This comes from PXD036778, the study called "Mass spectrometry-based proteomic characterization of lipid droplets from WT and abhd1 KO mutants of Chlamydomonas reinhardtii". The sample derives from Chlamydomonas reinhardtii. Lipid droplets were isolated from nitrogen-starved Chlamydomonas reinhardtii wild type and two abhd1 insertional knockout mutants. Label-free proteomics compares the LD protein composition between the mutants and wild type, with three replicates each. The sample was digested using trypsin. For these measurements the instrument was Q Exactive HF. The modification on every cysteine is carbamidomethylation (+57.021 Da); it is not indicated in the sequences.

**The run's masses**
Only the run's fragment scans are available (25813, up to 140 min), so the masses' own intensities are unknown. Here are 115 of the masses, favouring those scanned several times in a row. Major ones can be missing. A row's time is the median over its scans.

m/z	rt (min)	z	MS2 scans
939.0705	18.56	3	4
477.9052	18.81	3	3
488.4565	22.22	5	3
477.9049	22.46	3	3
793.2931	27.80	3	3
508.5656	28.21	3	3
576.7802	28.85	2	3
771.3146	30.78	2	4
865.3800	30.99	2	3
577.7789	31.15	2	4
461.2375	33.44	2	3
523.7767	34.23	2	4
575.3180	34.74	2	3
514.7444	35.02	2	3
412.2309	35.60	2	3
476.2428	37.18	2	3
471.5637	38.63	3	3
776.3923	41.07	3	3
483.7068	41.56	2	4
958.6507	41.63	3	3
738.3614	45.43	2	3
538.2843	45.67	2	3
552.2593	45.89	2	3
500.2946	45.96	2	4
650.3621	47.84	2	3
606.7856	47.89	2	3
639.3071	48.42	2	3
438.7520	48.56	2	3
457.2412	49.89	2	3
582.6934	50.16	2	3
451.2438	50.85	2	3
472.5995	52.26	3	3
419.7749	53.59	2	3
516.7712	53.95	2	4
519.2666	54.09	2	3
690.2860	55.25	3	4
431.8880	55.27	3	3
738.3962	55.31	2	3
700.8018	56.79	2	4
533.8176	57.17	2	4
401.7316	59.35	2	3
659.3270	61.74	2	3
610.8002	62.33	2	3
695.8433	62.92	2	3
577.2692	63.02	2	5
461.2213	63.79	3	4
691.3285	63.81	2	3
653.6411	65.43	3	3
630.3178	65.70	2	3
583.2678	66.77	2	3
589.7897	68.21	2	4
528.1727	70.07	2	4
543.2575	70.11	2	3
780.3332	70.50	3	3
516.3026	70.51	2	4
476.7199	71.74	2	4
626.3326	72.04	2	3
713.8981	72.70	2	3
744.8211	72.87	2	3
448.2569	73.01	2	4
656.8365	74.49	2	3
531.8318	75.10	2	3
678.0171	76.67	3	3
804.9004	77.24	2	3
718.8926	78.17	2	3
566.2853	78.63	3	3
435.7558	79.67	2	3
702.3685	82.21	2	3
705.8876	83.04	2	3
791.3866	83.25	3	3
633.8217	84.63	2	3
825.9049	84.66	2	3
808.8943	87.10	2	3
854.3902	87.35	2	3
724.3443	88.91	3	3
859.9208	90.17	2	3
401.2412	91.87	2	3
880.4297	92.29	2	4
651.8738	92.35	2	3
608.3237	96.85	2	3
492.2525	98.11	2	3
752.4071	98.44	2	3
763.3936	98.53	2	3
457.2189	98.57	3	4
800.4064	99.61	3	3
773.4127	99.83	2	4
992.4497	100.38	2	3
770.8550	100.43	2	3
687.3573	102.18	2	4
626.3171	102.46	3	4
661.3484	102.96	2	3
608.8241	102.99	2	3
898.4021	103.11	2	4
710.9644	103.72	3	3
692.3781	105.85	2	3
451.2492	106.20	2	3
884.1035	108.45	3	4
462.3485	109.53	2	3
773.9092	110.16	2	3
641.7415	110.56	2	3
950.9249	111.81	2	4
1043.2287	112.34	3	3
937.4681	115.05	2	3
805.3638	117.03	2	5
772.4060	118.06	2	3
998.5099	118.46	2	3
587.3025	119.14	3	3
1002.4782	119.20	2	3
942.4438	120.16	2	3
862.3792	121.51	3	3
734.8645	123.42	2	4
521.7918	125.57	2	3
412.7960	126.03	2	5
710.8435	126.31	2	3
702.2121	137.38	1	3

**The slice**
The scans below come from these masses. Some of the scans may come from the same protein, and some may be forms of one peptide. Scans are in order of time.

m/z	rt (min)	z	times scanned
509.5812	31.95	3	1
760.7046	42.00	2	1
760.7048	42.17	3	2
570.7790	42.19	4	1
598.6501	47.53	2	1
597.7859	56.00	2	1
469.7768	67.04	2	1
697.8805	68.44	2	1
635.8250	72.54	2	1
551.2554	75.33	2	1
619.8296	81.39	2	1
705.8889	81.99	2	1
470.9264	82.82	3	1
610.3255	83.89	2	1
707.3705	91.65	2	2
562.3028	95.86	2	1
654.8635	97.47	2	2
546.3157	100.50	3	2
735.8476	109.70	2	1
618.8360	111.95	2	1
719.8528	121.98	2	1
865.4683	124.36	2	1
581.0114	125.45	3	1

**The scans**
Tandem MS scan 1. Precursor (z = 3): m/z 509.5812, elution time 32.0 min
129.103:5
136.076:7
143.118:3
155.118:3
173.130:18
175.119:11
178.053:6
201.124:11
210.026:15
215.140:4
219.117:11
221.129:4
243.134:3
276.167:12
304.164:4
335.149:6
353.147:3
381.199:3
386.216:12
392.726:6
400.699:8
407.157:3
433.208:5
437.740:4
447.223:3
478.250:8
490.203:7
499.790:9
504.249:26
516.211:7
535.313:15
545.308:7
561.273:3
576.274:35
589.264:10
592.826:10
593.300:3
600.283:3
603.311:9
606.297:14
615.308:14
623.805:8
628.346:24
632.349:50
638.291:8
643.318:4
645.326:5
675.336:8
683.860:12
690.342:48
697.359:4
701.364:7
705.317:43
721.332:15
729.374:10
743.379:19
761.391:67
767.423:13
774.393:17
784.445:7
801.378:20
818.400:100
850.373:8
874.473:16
Annotated peaks: {"y4": 545.31, "y5 +S": 632.35, "y6 +E": 761.39, "y6 2+": 381.20, "y7 +I": 874.47, "y7 2+": 437.74, "y11 2+": 690.34, "b4": 490.20, "y1-H2O": 129.10, "y6-H2O": 743.38, "b5-CH4SO": 589.26, "a2": 219.12, "internal QDY": 407.16, "immonium Y": 136.08}
Peptide call: M(+15.99)VQDYIESQNRK
Match confidence: confident
Other contenders: none
From: Uncharacterized protein (CHLRE_12g556250v5, A8IYS5)

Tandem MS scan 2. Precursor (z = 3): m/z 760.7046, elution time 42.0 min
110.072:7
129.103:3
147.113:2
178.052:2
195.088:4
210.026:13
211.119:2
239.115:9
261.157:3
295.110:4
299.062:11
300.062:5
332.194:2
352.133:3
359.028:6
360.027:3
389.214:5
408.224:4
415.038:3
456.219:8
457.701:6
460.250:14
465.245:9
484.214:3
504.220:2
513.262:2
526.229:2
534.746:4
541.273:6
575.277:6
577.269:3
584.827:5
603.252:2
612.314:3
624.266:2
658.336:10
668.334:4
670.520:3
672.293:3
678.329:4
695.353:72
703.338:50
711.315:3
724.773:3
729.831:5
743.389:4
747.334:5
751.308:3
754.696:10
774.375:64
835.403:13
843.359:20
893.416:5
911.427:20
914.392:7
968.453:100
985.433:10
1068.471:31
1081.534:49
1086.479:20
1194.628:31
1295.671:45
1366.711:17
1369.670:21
Annotated peaks: {"y1 +K": 147.11, "y4 +GGA": 332.19, "y5 +G": 389.21, "y6 +A": 460.25, "y7 +D": 575.28, "y9 +GA": 703.34, "y10 +A": 774.38, "y11 +H": 911.43, "y11 2+": 456.22, "y12 +G": 968.45, "y13 +L": 1081.53, "y13 2+": 541.27, "y14 +L": 1194.63, "y15 +T": 1295.67, "y16 +A": 1366.71, "b2 +HT": 239.12, "b5 +TGS": 484.21, "b7 +ST": 672.29, "b9 +GN": 843.36, "b10 +A": 914.39, "b10 2+": 457.70, "b11 +A": 985.43, "b12 +T": 1086.48, "b15 +LLG": 1369.67, "y1-H2O": 129.10, "y11-H2O": 893.42, "b8-H2O": 711.32, "b12-H2O": 1068.47, "b12-H2O 2+": 534.75, "a2": 211.12, "parent-H2O 3+": 754.70, "internal GH": 195.09, "immonium H": 110.07}
Peptide call: HTTGSSTGNAATLLGHAGADAGGGAK
Match confidence: confident
Other contenders: none
From: Phospholipid/glycerol acyltransferase domain-containing protein (CHLRE_10g460350v5, A0A2K3DBU6)

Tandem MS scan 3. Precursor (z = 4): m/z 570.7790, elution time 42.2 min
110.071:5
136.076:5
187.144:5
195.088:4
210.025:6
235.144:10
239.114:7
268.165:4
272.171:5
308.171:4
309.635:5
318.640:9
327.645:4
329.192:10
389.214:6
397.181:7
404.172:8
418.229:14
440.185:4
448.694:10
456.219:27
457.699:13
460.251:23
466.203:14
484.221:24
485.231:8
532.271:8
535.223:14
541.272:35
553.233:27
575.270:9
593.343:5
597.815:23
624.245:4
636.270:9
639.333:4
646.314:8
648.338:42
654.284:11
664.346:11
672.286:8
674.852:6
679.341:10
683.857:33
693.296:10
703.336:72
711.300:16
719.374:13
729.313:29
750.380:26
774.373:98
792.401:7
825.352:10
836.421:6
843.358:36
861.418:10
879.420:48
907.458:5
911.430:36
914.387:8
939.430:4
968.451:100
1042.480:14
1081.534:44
Same neutral mass as scan 2, in a different charge state and at about the same time. Shared peaks include scan 2's y6, y9, y10, y11, y11 2+, y12, y13 and y13 2+.
Annotated peaks: {"y5": 389.21, "y6 +A": 460.25, "y8 +AD": 646.31, "y9 +G": 703.34, "y10 +A": 774.37, "y11 +H": 911.43, "y11 2+": 456.22, "y12 +G": 968.45, "y13 +L": 1081.53, "y13 2+": 541.27, "y14 2+ +L": 597.82, "y15 2+ +T": 648.34, "y16 2+ +A": 683.86, "y17 2+ +A": 719.37, "b2 +HT": 239.11, "b4 +TG": 397.18, "b8": 729.31, "b9 +N": 843.36, "b10 +A": 914.39, "b10 2+": 457.70, "y13-H2O 2+": 532.27, "y15-H2O 2+": 639.33, "y16-H2O 2+": 674.85, "b5-H2O": 466.20, "b6-H2O": 553.23, "b7-H2O": 654.28, "b7-H2O 2+": 327.65, "b8-H2O": 711.30, "b9-H2O": 825.35, "b10-H2O 2+": 448.69, "internal GH": 195.09, "internal LGH": 308.17, "immonium H": 110.07}
Peptide call: HTTGSSTGNAATLLGHAGADAGGGAK
Match confidence: confident
Other contenders: none
From: Phospholipid/glycerol acyltransferase domain-containing protein (CHLRE_10g460350v5, A0A2K3DBU6)

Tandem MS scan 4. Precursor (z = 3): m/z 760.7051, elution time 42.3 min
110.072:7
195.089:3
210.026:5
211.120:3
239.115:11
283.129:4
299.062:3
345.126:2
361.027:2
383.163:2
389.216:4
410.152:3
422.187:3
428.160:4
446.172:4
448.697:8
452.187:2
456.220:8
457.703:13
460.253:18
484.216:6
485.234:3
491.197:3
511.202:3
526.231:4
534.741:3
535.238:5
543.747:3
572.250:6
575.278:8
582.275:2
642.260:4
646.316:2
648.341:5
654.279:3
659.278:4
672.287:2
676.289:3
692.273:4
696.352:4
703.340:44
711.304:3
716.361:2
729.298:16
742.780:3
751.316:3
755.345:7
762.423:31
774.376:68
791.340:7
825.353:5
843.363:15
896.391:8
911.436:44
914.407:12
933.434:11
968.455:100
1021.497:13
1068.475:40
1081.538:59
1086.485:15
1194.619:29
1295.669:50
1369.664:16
Same precursor as scan 2 and at about the same time. Shared peaks include scan 2's y9, y10, y11, y11 2+, y12, y13, y14 and y15.
Annotated peaks: {"y5": 389.22, "y6 +A": 460.25, "y7 +D": 575.28, "y8 +A": 646.32, "y9 +G": 703.34, "y10 +A": 774.38, "y11 +H": 911.44, "y11 2+": 456.22, "y12 +G": 968.46, "y13 +L": 1081.54, "y14 +L": 1194.62, "y15 +T": 1295.67, "y15 2+": 648.34, "y24 2+": 1021.50, "b2 +HT": 239.12, "b5 +TGS": 484.22, "b7 +ST": 672.29, "b9 +GN": 843.36, "b9 2+": 422.19, "b10 +A": 914.41, "b10 2+": 457.70, "b12 +AT": 1086.49, "b12 2+": 543.75, "b15 +LLG": 1369.66, "b7-H2O": 654.28, "b8-H2O": 711.30, "b9-H2O": 825.35, "b10-H2O": 896.39, "b10-H2O 2+": 448.70, "b12-H2O": 1068.48, "b12-H2O 2+": 534.74, "b12-NH3 2+": 535.24, "a2": 211.12, "internal GH": 195.09, "immonium H": 110.07}
Peptide call: HTTGSSTGNAATLLGHAGADAGGGAK
Match confidence: confident
Other contenders: none
From: Phospholipid/glycerol acyltransferase domain-containing protein (CHLRE_10g460350v5, A0A2K3DBU6)

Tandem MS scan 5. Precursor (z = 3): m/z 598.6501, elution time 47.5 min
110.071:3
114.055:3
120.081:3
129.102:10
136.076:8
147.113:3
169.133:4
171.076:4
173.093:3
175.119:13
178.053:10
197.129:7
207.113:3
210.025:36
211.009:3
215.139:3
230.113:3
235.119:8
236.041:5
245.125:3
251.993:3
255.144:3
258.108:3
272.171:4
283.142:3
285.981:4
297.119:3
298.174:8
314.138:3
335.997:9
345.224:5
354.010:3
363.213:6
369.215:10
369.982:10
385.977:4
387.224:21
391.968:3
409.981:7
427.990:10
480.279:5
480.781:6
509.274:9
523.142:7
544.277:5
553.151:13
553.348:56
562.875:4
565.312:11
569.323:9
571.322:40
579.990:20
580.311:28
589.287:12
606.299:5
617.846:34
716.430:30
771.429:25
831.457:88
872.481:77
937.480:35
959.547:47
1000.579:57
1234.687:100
Annotated peaks: none made
Peptide call: no peptide assigned

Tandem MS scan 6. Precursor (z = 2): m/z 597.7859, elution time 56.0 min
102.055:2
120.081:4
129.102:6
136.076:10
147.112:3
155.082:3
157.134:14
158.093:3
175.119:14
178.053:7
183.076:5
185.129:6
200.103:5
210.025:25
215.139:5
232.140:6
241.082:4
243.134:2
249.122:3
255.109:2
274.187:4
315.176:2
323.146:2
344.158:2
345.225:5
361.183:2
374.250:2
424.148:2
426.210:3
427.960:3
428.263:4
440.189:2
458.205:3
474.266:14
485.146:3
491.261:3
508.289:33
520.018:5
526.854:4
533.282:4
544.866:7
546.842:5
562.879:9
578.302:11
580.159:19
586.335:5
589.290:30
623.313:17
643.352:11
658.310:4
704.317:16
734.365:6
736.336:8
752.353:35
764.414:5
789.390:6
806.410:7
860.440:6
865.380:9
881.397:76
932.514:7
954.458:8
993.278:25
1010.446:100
Annotated peaks: {"y1 +R": 175.12, "y2 +G": 232.14, "y3 +L": 345.23, "y4 +Y": 508.29, "y5 +D": 623.31, "y6 +E": 752.35, "y7 +E": 881.40, "y8 +E": 1010.45, "b2 +AL": 185.13, "y1-NH3": 158.09, "y4-NH3": 491.26, "a2": 157.13, "internal LE-CO": 215.14, "internal LE": 243.13, "immonium E": 102.06, "immonium Y": 136.08}
Peptide call: ALEEEDYLGR
Match confidence: confident
Other contenders: none
From: Uncharacterized protein (CHLRE_11g474900v5, A0A2K3D8A3)

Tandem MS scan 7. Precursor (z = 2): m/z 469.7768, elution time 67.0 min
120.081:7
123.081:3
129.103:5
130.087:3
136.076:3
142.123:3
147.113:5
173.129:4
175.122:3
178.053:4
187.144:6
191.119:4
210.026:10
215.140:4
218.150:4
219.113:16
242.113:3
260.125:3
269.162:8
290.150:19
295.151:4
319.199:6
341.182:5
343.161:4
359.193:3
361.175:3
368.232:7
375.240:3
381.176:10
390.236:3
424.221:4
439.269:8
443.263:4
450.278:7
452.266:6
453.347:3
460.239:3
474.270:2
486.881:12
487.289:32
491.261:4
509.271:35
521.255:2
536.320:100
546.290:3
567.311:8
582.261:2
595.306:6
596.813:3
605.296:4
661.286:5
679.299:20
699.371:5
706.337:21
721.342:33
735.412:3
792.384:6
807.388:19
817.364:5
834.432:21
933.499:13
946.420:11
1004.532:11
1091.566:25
Annotated peaks: {"y1 +K": 147.11, "y6": 474.27, "b4": 368.23, "b6 +PA": 536.32, "b9 +AGA": 735.41, "y1-H2O": 129.10, "y1-NH3": 130.09}
Peptide call: (+26.02)-GGVKPAAGAGK
Match confidence: tentative
Other contenders: RRHAGAAAK at M+1 (doubtful)
Another sequence also explains some of the peaks.
From: protein-serine/threonine phosphatase (CHLRE_06g280500v5, A0A2K3DPP9), if the peptide is right

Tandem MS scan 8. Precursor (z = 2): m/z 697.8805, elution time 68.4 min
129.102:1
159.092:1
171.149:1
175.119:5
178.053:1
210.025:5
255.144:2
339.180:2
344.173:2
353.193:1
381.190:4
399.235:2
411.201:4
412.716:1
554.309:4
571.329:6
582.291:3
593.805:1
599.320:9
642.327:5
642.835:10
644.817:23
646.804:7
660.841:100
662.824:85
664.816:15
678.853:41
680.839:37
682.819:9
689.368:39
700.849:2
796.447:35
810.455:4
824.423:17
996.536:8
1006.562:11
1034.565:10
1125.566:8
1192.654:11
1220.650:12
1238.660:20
Annotated peaks: {"y1 +R": 175.12, "y4 +PLW": 571.33, "y7 +PGA": 796.45, "y9 +AE": 996.54, "y10 +E": 1125.57, "y11 +L": 1238.66, "b3 +RLE": 399.24, "b5 +AE": 599.32, "b8 +PGA": 824.42, "b8 2+": 412.72, "b10 +PL": 1034.57, "b11 +W": 1220.65, "y2-NH3": 344.17, "y4-NH3": 554.31, "b5-NH3": 582.29, "a10": 1006.56, "a11": 1192.65, "parent-NH3 2+": 689.37, "immonium W": 159.09}
Peptide call: RLEAEPGAPLWR
Match confidence: confident
Other contenders: none
From: Phospholipid/glycerol acyltransferase domain-containing protein (CHLRE_10g460350v5, A0A2K3DBU6)

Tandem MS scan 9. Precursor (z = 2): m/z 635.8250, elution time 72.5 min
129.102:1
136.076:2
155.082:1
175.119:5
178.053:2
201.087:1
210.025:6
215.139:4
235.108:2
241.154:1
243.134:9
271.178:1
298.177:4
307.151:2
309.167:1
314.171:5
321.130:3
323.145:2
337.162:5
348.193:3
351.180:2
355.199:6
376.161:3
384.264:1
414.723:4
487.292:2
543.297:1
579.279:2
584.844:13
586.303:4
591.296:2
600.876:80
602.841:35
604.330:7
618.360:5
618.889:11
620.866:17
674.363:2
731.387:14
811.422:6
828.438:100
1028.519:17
Annotated peaks: {"y1 +R": 175.12, "y5": 674.36, "y6 +G": 731.39, "y7 +P": 828.44, "y7 2+": 414.72, "y9 +AE": 1028.52, "y10 2+ +E": 579.28, "b2 +LE": 243.13, "b3 +A": 314.17, "y2-NH3": 376.16, "y4-NH3": 586.30, "a2": 215.14, "internal PG": 155.08, "internal EA": 201.09}
Peptide call: LEAEPGAPLW(+31.99)R
Match confidence: fairly confident
Other contenders: none
From: Phospholipid/glycerol acyltransferase domain-containing protein (CHLRE_10g460350v5, A0A2K3DBU6)

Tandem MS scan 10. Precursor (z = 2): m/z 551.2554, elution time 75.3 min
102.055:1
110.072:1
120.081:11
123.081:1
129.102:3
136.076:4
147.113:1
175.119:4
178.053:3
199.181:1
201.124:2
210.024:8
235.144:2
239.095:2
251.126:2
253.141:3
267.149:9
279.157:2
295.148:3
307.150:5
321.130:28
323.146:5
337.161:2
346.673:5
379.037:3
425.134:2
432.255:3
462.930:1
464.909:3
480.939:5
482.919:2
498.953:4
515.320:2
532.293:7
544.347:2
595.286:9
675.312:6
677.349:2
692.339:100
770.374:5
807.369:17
Annotated peaks: {"y1 +R": 175.12, "y4 +GLS": 432.26, "y5 +M(+31.99)": 595.29, "y6 +P": 692.34, "y6 2+": 346.67, "y7 +D": 807.37, "b2 +FF": 295.15, "y6-NH3": 675.31, "a2": 267.15, "internal LS": 201.12, "immonium F": 120.08}
Peptide call: FFDPM(+31.99)GLSR
Match confidence: fairly confident
Other contenders: none
From: Chlorophyll a-b binding protein, chloroplastic (LhcI-7, Q75VY4)

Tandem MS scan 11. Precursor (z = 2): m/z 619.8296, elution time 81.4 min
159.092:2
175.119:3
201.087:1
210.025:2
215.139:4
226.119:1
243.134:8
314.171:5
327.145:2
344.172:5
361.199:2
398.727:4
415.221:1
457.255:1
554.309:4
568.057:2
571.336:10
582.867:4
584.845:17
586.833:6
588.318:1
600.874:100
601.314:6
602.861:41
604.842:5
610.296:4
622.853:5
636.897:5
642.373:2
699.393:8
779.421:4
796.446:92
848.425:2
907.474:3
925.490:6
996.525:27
Relative to scan 9, this peptide measures about 31.99 Da lighter. Recurring here: that scan's b2, b3 and y1. Moved by the same mass, divided by the ion's charge: that scan's y5 to 642.37, y6 to 699.39, y7 to 796.45, y7 2+ to 398.73, y9 to 996.53.
Annotated peaks: {"y1 +R": 175.12, "y2 +W": 361.20, "y4 +PL": 571.34, "y5 +A": 642.37, "y6 +G": 699.39, "y7 +P": 796.45, "y7 2+": 398.73, "y8 +E": 925.49, "y9 +A": 996.53, "b2 +LE": 243.13, "b3 +A": 314.17, "y2-NH3": 344.17, "y3-NH3": 457.26, "y4-NH3": 554.31, "y7-NH3": 779.42, "y8-H2O": 907.47, "a2": 215.14, "internal EA": 201.09, "internal PGA": 226.12, "immonium W": 159.09}
Peptide call: LEAEPGAPLWR
Match confidence: confident
Other contenders: none
From: Phospholipid/glycerol acyltransferase domain-containing protein (CHLRE_10g460350v5, A0A2K3DBU6)

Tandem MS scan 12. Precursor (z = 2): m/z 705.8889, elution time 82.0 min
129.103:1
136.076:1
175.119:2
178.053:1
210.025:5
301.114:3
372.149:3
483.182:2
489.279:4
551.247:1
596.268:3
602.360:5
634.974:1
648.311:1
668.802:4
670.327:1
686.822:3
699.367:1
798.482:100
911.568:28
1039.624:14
Annotated peaks: {"y1 +R": 175.12, "y5": 489.28, "y6 +I": 602.36, "y8 +PV": 798.48, "y9 +L": 911.57, "y10 +Q": 1039.62, "b3 +ADN": 301.11, "b4 +A": 372.15, "b5-NH3": 483.18, "b6-NH3": 596.27}
Peptide call: ADNAQLPVIGSAVR
Match confidence: confident
Other contenders: none
From: Phospholipid/glycerol acyltransferase domain-containing protein (CHLRE_10g460350v5, A0A2K3DBU6)

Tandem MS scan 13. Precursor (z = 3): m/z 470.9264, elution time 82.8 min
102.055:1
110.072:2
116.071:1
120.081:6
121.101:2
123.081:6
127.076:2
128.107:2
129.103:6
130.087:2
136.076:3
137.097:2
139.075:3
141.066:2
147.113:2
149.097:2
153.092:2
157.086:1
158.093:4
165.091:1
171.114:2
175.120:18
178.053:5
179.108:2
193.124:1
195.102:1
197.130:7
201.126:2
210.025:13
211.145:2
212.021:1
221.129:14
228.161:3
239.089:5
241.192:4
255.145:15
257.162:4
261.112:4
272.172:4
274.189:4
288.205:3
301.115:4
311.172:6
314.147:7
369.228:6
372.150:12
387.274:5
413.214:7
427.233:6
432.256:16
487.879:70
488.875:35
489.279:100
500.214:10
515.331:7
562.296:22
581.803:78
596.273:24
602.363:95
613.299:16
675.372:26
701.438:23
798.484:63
The same neutral mass as scan 12, in a different charge state. The peaks in common include scan 12's b3, b4, y1, y5, y6 and y8.
Annotated peaks: {"y1 +R": 175.12, "y2 +V": 274.19, "y4 +SA": 432.26, "y5 +G": 489.28, "y6 +I": 602.36, "y7 +V": 701.44, "y8 +P": 798.48, "b3 +ADN": 301.12, "b4 +A": 372.15, "b5 +Q": 500.21, "b6 +L": 613.30, "y1-NH3": 158.09, "y2-NH3": 257.16, "b6-NH3": 596.27, "internal IG": 171.11, "internal PV": 197.13, "internal LP": 211.15, "internal NAQ": 314.15, "internal NAQL": 427.23}
Peptide call: ADNAQLPVIGSAVR
Match confidence: confident
Other contenders: none
From: Phospholipid/glycerol acyltransferase domain-containing protein (CHLRE_10g460350v5, A0A2K3DBU6)

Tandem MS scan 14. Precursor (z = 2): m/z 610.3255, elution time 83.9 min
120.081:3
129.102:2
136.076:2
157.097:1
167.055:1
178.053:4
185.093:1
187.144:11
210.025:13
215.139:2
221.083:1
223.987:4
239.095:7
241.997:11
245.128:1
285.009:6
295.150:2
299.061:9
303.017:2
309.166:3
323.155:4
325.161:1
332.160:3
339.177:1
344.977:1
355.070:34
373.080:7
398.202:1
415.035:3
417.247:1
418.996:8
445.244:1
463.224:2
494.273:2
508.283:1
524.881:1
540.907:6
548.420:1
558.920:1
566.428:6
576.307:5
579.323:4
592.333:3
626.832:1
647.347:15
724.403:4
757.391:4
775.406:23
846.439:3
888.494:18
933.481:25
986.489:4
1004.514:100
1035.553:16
Annotated peaks: {"y4": 463.22, "y5 +L": 576.31, "y6 +A": 647.35, "y7 +Q": 775.41, "y8 +L": 888.49, "y9 +F": 1035.55, "b2 +SP": 185.09, "b3 +F": 332.16, "b4 +L": 445.24, "y2-NH3": 245.13, "y7-H2O": 757.39, "a2": 157.10, "a4": 417.25, "immonium F": 120.08}
Peptide call: SPFLQALSNSR
Match confidence: confident
Other contenders: none
From: Uncharacterized protein (CHLRE_05g232752v5, A0A2K3DRW2)

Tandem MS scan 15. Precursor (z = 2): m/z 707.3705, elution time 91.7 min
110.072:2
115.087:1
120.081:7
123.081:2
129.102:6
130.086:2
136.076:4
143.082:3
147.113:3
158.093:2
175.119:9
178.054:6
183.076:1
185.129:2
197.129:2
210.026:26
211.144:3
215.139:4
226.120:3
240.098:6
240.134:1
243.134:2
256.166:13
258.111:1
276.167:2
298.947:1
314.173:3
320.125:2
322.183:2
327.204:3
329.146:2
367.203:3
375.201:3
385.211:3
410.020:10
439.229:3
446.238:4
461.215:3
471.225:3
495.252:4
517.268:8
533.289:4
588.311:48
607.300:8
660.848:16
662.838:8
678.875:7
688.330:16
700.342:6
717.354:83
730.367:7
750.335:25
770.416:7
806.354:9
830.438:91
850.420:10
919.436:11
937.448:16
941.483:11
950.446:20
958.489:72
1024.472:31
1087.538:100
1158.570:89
Annotated peaks: {"y1 +R": 175.12, "y3 +AE": 375.20, "y4 +A": 446.24, "y5 +A": 517.27, "y6 +A": 588.31, "y7 +E": 717.35, "y8 +L": 830.44, "y9 +Q": 958.49, "y10 +E": 1087.54, "y11 +A": 1158.57, "b2 +AA": 143.08, "b3 +L": 256.17, "b4 +A": 327.20, "y1-NH3": 158.09, "a2": 115.09, "internal AL": 185.13, "internal LE-CO": 215.14, "internal EQ-H2O": 240.10, "internal LE": 243.13, "internal EQ": 258.11, "internal LAE": 314.17, "internal AEQ": 329.15, "internal ALAE": 385.21}
Peptide call: AALAEQLEAAAAER
Match confidence: confident
Other contenders: none
From: Uncharacterized protein (CHLRE_12g525150v5, A0A2K3D4C3)

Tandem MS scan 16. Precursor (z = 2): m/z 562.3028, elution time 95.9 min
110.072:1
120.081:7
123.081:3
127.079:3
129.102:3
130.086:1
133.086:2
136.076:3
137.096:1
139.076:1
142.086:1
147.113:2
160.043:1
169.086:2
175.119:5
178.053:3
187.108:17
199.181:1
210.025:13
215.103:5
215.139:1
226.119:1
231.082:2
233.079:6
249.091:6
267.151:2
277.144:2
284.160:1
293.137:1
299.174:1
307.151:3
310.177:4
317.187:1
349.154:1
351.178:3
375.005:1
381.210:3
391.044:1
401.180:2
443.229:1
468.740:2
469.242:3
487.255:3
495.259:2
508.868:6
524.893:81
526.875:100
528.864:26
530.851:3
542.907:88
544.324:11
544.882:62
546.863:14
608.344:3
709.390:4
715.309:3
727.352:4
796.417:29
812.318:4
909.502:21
Annotated peaks: {"y1 +K": 147.11, "y2 +Y": 310.18, "y3 +A": 381.21, "y4 +N": 495.26, "y5 +L": 608.34, "y6 +T": 709.39, "y7 +S": 796.42, "y8 +L": 909.50, "b2 +DV": 215.10, "y1-H2O": 129.10, "y1-NH3": 130.09, "a2": 187.11, "immonium Y": 136.08}
Peptide call: DVLSTLNAYK
Match confidence: confident
Other contenders: none
From: Phosphate transporter (PTB2, Q8LP67)

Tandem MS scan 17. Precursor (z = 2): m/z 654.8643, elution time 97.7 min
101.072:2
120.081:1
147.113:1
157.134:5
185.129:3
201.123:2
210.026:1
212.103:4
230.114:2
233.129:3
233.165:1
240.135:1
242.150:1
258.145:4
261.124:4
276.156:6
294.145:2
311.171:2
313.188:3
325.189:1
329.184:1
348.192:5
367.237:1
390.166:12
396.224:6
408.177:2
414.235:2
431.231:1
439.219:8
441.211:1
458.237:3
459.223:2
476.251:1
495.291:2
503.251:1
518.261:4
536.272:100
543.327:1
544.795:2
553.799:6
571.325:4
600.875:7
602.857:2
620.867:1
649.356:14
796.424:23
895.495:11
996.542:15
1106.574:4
Annotated peaks: {"y1 +K": 147.11, "y2 +E": 276.16, "y3 +Y": 439.22, "y4 +P": 536.27, "y5 +I": 649.36, "y6 +F": 796.42, "y7 +V": 895.50, "y8 +T": 996.54, "b2 +AL": 185.13, "b3 +Q": 313.19, "b4 +T": 414.24, "y2-H2O": 258.15, "y4-H2O": 518.26, "y9-H2O 2+": 553.80, "b4-H2O": 396.22, "b5-H2O": 495.29, "a2": 157.13, "internal TV": 201.12, "internal QT-H2O": 212.10, "internal QT": 230.11, "internal PY-CO": 233.13, "internal LQ": 242.15, "internal PY": 261.12, "internal QTV-H2O": 311.17, "internal QTV": 329.18, "internal TVF": 348.19, "internal PYE": 390.17, "internal QTVF": 476.25, "internal IPYE": 503.25, "immonium Q": 101.07, "immonium F": 120.08}
Peptide call: ALQTVFIPYEK
Match confidence: confident
Other contenders: none
From: Phospholipid/glycerol acyltransferase domain-containing protein (CHLRE_10g460350v5, A0A2K3DBU6)

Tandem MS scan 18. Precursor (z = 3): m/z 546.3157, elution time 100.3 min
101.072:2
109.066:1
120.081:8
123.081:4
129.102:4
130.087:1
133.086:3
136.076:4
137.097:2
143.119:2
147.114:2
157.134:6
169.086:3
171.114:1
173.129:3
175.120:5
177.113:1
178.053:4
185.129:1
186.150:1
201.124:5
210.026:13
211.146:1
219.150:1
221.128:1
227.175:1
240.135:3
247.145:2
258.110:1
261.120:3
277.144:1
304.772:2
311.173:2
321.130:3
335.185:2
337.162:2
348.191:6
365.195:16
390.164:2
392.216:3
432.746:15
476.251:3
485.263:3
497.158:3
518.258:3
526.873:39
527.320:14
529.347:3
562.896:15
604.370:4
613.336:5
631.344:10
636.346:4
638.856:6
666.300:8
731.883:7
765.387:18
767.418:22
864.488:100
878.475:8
Against scan 17, the neutral mass is about 328.21 Da heavier. Shared peaks include scan 17's b2 and y1. Moved by the same mass: scan 17's y2 to 604.37 (y5 here), y4 to 864.49 (y7 here).
Annotated peaks: {"y1 +K": 147.11, "y5": 604.37, "y7 +PY": 864.49, "y7 2+": 432.75, "b2 +AL": 185.13, "y1-H2O": 129.10, "y1-NH3": 130.09, "a2": 157.13, "internal TVF": 348.19, "internal QTVF": 476.25, "internal PYEKL": 631.34, "immonium Q": 101.07, "immonium F": 120.08, "immonium Y": 136.08}
Peptide call: ALQTVFIPYEKLSK
Match confidence: fairly confident
Other contenders: none
From: Phospholipid/glycerol acyltransferase domain-containing protein (CHLRE_10g460350v5, A0A2K3DBU6)

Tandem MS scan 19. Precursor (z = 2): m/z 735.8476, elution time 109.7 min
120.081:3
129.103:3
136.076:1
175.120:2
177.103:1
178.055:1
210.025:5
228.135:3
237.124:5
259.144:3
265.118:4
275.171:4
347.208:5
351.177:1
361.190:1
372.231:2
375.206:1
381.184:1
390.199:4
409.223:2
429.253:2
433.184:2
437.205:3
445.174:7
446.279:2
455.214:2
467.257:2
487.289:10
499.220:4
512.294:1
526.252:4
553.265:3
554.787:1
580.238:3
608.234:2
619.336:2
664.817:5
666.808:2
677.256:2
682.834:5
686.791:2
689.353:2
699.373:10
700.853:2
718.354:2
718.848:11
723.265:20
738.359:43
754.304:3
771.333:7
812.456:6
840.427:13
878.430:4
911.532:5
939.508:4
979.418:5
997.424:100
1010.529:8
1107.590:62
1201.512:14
Annotated peaks: {"y3 +AGK": 275.17, "y4 +D": 390.20, "y5 +Y": 553.27, "y6 +W(+31.99)": 771.33, "y8 +PE": 997.42, "y8 2+": 499.22, "y10 +GF": 1201.51, "y6-NH3": 754.30, "y8-H2O": 979.42, "a2": 129.10, "internal GLG": 228.14, "internal GLGF": 375.21, "internal PEW(+31.99)": 445.17, "internal PEW(+31.99)Y": 608.23, "internal PEW(+31.99)YD": 723.27, "immonium F": 120.08, "immonium Y": 136.08}
Peptide call: VGLGFPEW(+31.99)YDAGK
Match confidence: fairly confident
Other contenders: none
From: Chlorophyll a-b binding protein, chloroplastic (LhcI-7, Q75VY4)

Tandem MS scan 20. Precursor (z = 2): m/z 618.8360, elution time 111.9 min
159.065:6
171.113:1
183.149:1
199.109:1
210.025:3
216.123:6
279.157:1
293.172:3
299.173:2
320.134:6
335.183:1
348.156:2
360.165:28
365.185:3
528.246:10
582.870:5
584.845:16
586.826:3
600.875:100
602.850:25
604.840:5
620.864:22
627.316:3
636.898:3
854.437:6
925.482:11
Annotated peaks: {"y2 +W(+31.99)K": 365.19, "y3 +Y": 528.25, "y4 +V": 627.32, "y6 +NL": 854.44, "y7 +A": 925.48, "b2 +TP": 199.11, "y2-NH3": 348.16, "a2": 171.11}
Peptide call: TPLANLVYW(+31.99)K
Match confidence: tentative
Other contenders: none
From: Photosystem I P700 chlorophyll a apoprotein A2 (psaB, P09144), if the peptide is right

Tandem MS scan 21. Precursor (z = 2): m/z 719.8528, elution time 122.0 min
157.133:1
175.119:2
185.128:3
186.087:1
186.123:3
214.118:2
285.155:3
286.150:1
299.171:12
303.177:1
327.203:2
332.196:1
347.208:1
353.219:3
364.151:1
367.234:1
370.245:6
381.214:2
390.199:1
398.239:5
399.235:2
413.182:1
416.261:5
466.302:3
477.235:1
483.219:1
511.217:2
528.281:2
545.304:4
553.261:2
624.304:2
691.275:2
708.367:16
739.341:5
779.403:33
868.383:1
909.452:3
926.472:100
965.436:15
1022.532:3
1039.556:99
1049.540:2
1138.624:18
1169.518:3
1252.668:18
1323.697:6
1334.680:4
Against scan 19, the neutral mass is about 31.99 Da lighter. The peaks in common include that scan's y4 and y5. Moved by the same mass, divided by the ion's charge: scan 19's y6 to 739.34, y8 to 965.44, y8 2+ to 483.22, y10 to 1169.52.
Annotated peaks: {"y4": 390.20, "y5 +Y": 553.26, "y6 +W": 739.34, "y7 +E": 868.38, "y8 +P": 965.44, "y8 2+": 483.22, "y10 +GF": 1169.52, "b4": 327.20, "y2-H2O": 186.12}
Peptide call: VGLGFPEWYDAGK
Match confidence: fairly confident
Other contenders: none
From: Chlorophyll a-b binding protein, chloroplastic (LhcI-7, Q75VY4)
Apparently also in the isolation window: LANVLFAYELQR, charge 2, m/z 718.90; its peaks: y1 175.12, b2 185.13, b3 299.17, y2 303.18, b4 398.24, y3 416.26, y4 545.30, y5 708.37, y6 779.40, y7 926.47, y8 1039.56, y9 1138.62, y10 1252.67, y11 1323.70

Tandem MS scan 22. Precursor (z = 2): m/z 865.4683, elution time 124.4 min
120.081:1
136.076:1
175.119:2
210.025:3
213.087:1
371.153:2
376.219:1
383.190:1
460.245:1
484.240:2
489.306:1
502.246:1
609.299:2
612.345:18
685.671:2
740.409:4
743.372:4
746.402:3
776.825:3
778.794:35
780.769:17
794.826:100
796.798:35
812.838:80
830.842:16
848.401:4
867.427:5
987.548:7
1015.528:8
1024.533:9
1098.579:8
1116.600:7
Annotated peaks: {"y4": 376.22, "y5 +L": 489.31, "y7 +QE": 746.40, "y9 +LQ": 987.55, "b5": 502.25, "y10-NH3": 1098.58, "b4-H2O": 371.15, "b5-H2O": 484.24}
Peptide call: SATELIQLQQELTGAK
Match confidence: fairly confident
Other contenders: none
From: Uncharacterized protein (CHLRE_12g525150v5, A0A2K3D4C3)

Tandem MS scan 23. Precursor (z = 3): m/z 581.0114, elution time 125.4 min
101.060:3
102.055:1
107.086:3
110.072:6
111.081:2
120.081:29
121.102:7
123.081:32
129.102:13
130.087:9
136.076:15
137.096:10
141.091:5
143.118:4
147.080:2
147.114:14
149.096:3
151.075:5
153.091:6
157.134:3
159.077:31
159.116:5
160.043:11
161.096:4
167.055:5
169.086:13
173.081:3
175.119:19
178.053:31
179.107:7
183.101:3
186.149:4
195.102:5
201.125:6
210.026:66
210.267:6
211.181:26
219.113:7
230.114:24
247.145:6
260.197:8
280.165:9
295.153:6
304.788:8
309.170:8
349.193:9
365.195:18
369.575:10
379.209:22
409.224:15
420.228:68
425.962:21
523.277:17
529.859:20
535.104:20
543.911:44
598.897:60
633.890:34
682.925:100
Annotated peaks: {"y1 +K": 147.11, "y2 +I": 260.20, "y3 +C": 420.23, "y12 2+": 682.93, "b2 +TG": 159.08, "b3 +A": 230.11, "y1-H2O": 129.10, "y1-NH3": 130.09, "immonium F": 120.08}
Peptide call: TGAFVLGRPVLPICIK
Match confidence: fairly confident
Other contenders: none
From: Phospholipid/glycerol acyltransferase domain-containing protein (CHLRE_10g460350v5, A0A2K3DBU6)

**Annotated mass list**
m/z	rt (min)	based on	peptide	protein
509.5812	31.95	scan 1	M(+15.99)VQDYIESQNRK	Uncharacterized protein (A8IYS5)
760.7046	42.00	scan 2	HTTGSSTGNAATLLGHAGADAGGGAK	Phospholipid/glycerol acyltransferase domain-containing protein (A0A2K3DBU6)
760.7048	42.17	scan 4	HTTGSSTGNAATLLGHAGADAGGGAK	Phospholipid/glycerol acyltransferase domain-containing protein (A0A2K3DBU6)
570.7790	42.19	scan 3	HTTGSSTGNAATLLGHAGADAGGGAK	Phospholipid/glycerol acyltransferase domain-containing protein (A0A2K3DBU6)
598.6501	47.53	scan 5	unknown	-
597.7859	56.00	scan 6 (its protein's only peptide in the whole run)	ALEEEDYLGR	Uncharacterized protein (A0A2K3D8A3) (rests on one peptide)
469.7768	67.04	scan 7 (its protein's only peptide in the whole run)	(+26.02)-GGVKPAAGAGK (uncertain)	protein-serine/threonine phosphatase (A0A2K3DPP9), if the peptide is right (rests on one peptide)
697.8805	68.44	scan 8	RLEAEPGAPLWR	Phospholipid/glycerol acyltransferase domain-containing protein (A0A2K3DBU6)
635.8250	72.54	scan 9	LEAEPGAPLW(+31.99)R	Phospholipid/glycerol acyltransferase domain-containing protein (A0A2K3DBU6)
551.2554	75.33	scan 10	FFDPM(+31.99)GLSR	LhcI-7
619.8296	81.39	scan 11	LEAEPGAPLWR	Phospholipid/glycerol acyltransferase domain-containing protein (A0A2K3DBU6)
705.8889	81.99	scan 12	ADNAQLPVIGSAVR	Phospholipid/glycerol acyltransferase domain-containing protein (A0A2K3DBU6)
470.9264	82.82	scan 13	ADNAQLPVIGSAVR	Phospholipid/glycerol acyltransferase domain-containing protein (A0A2K3DBU6)
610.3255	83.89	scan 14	SPFLQALSNSR	Uncharacterized protein (A0A2K3DRW2)
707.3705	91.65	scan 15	AALAEQLEAAAAER	Uncharacterized protein (A0A2K3D4C3)
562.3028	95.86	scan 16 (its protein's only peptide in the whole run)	DVLSTLNAYK	PTB2 (rests on one peptide)
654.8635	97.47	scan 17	ALQTVFIPYEK	Phospholipid/glycerol acyltransferase domain-containing protein (A0A2K3DBU6)
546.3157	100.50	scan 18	ALQTVFIPYEKLSK	Phospholipid/glycerol acyltransferase domain-containing protein (A0A2K3DBU6)
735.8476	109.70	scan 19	VGLGFPEW(+31.99)YDAGK	LhcI-7
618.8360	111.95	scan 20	TPLANLVYW(+31.99)K (only a guess)	psaB, if the peptide is right
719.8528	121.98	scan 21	VGLGFPEWYDAGK	LhcI-7
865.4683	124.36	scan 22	SATELIQLQQELTGAK	Uncharacterized protein (A0A2K3D4C3)
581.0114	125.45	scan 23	TGAFVLGRPVLPICIK	Phospholipid/glycerol acyltransferase domain-containing protein (A0A2K3DBU6)

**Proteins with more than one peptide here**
- Scans 2, 3, 4, 8, 9, 11, 12, 13, 17, 18 and 23: 7 peptides of Phospholipid/glycerol acyltransferase domain-containing protein (CHLRE_10g460350v5, A0A2K3DBU6). These scans cover residues 130-157, 266-291, 361-376 and 468-479 of its 581 residues.
- Scans 10, 19 and 21: 2 peptides of Chlorophyll a-b binding protein, chloroplastic (LhcI-7, Q75VY4). These scans cover residues 95-107 and 169-177 of its 241 residues.
- Scans 15 and 22: 2 peptides of Uncharacterized protein (CHLRE_12g525150v5, A0A2K3D4C3). These scans cover residues 96-111 and 302-315 of its 670 residues.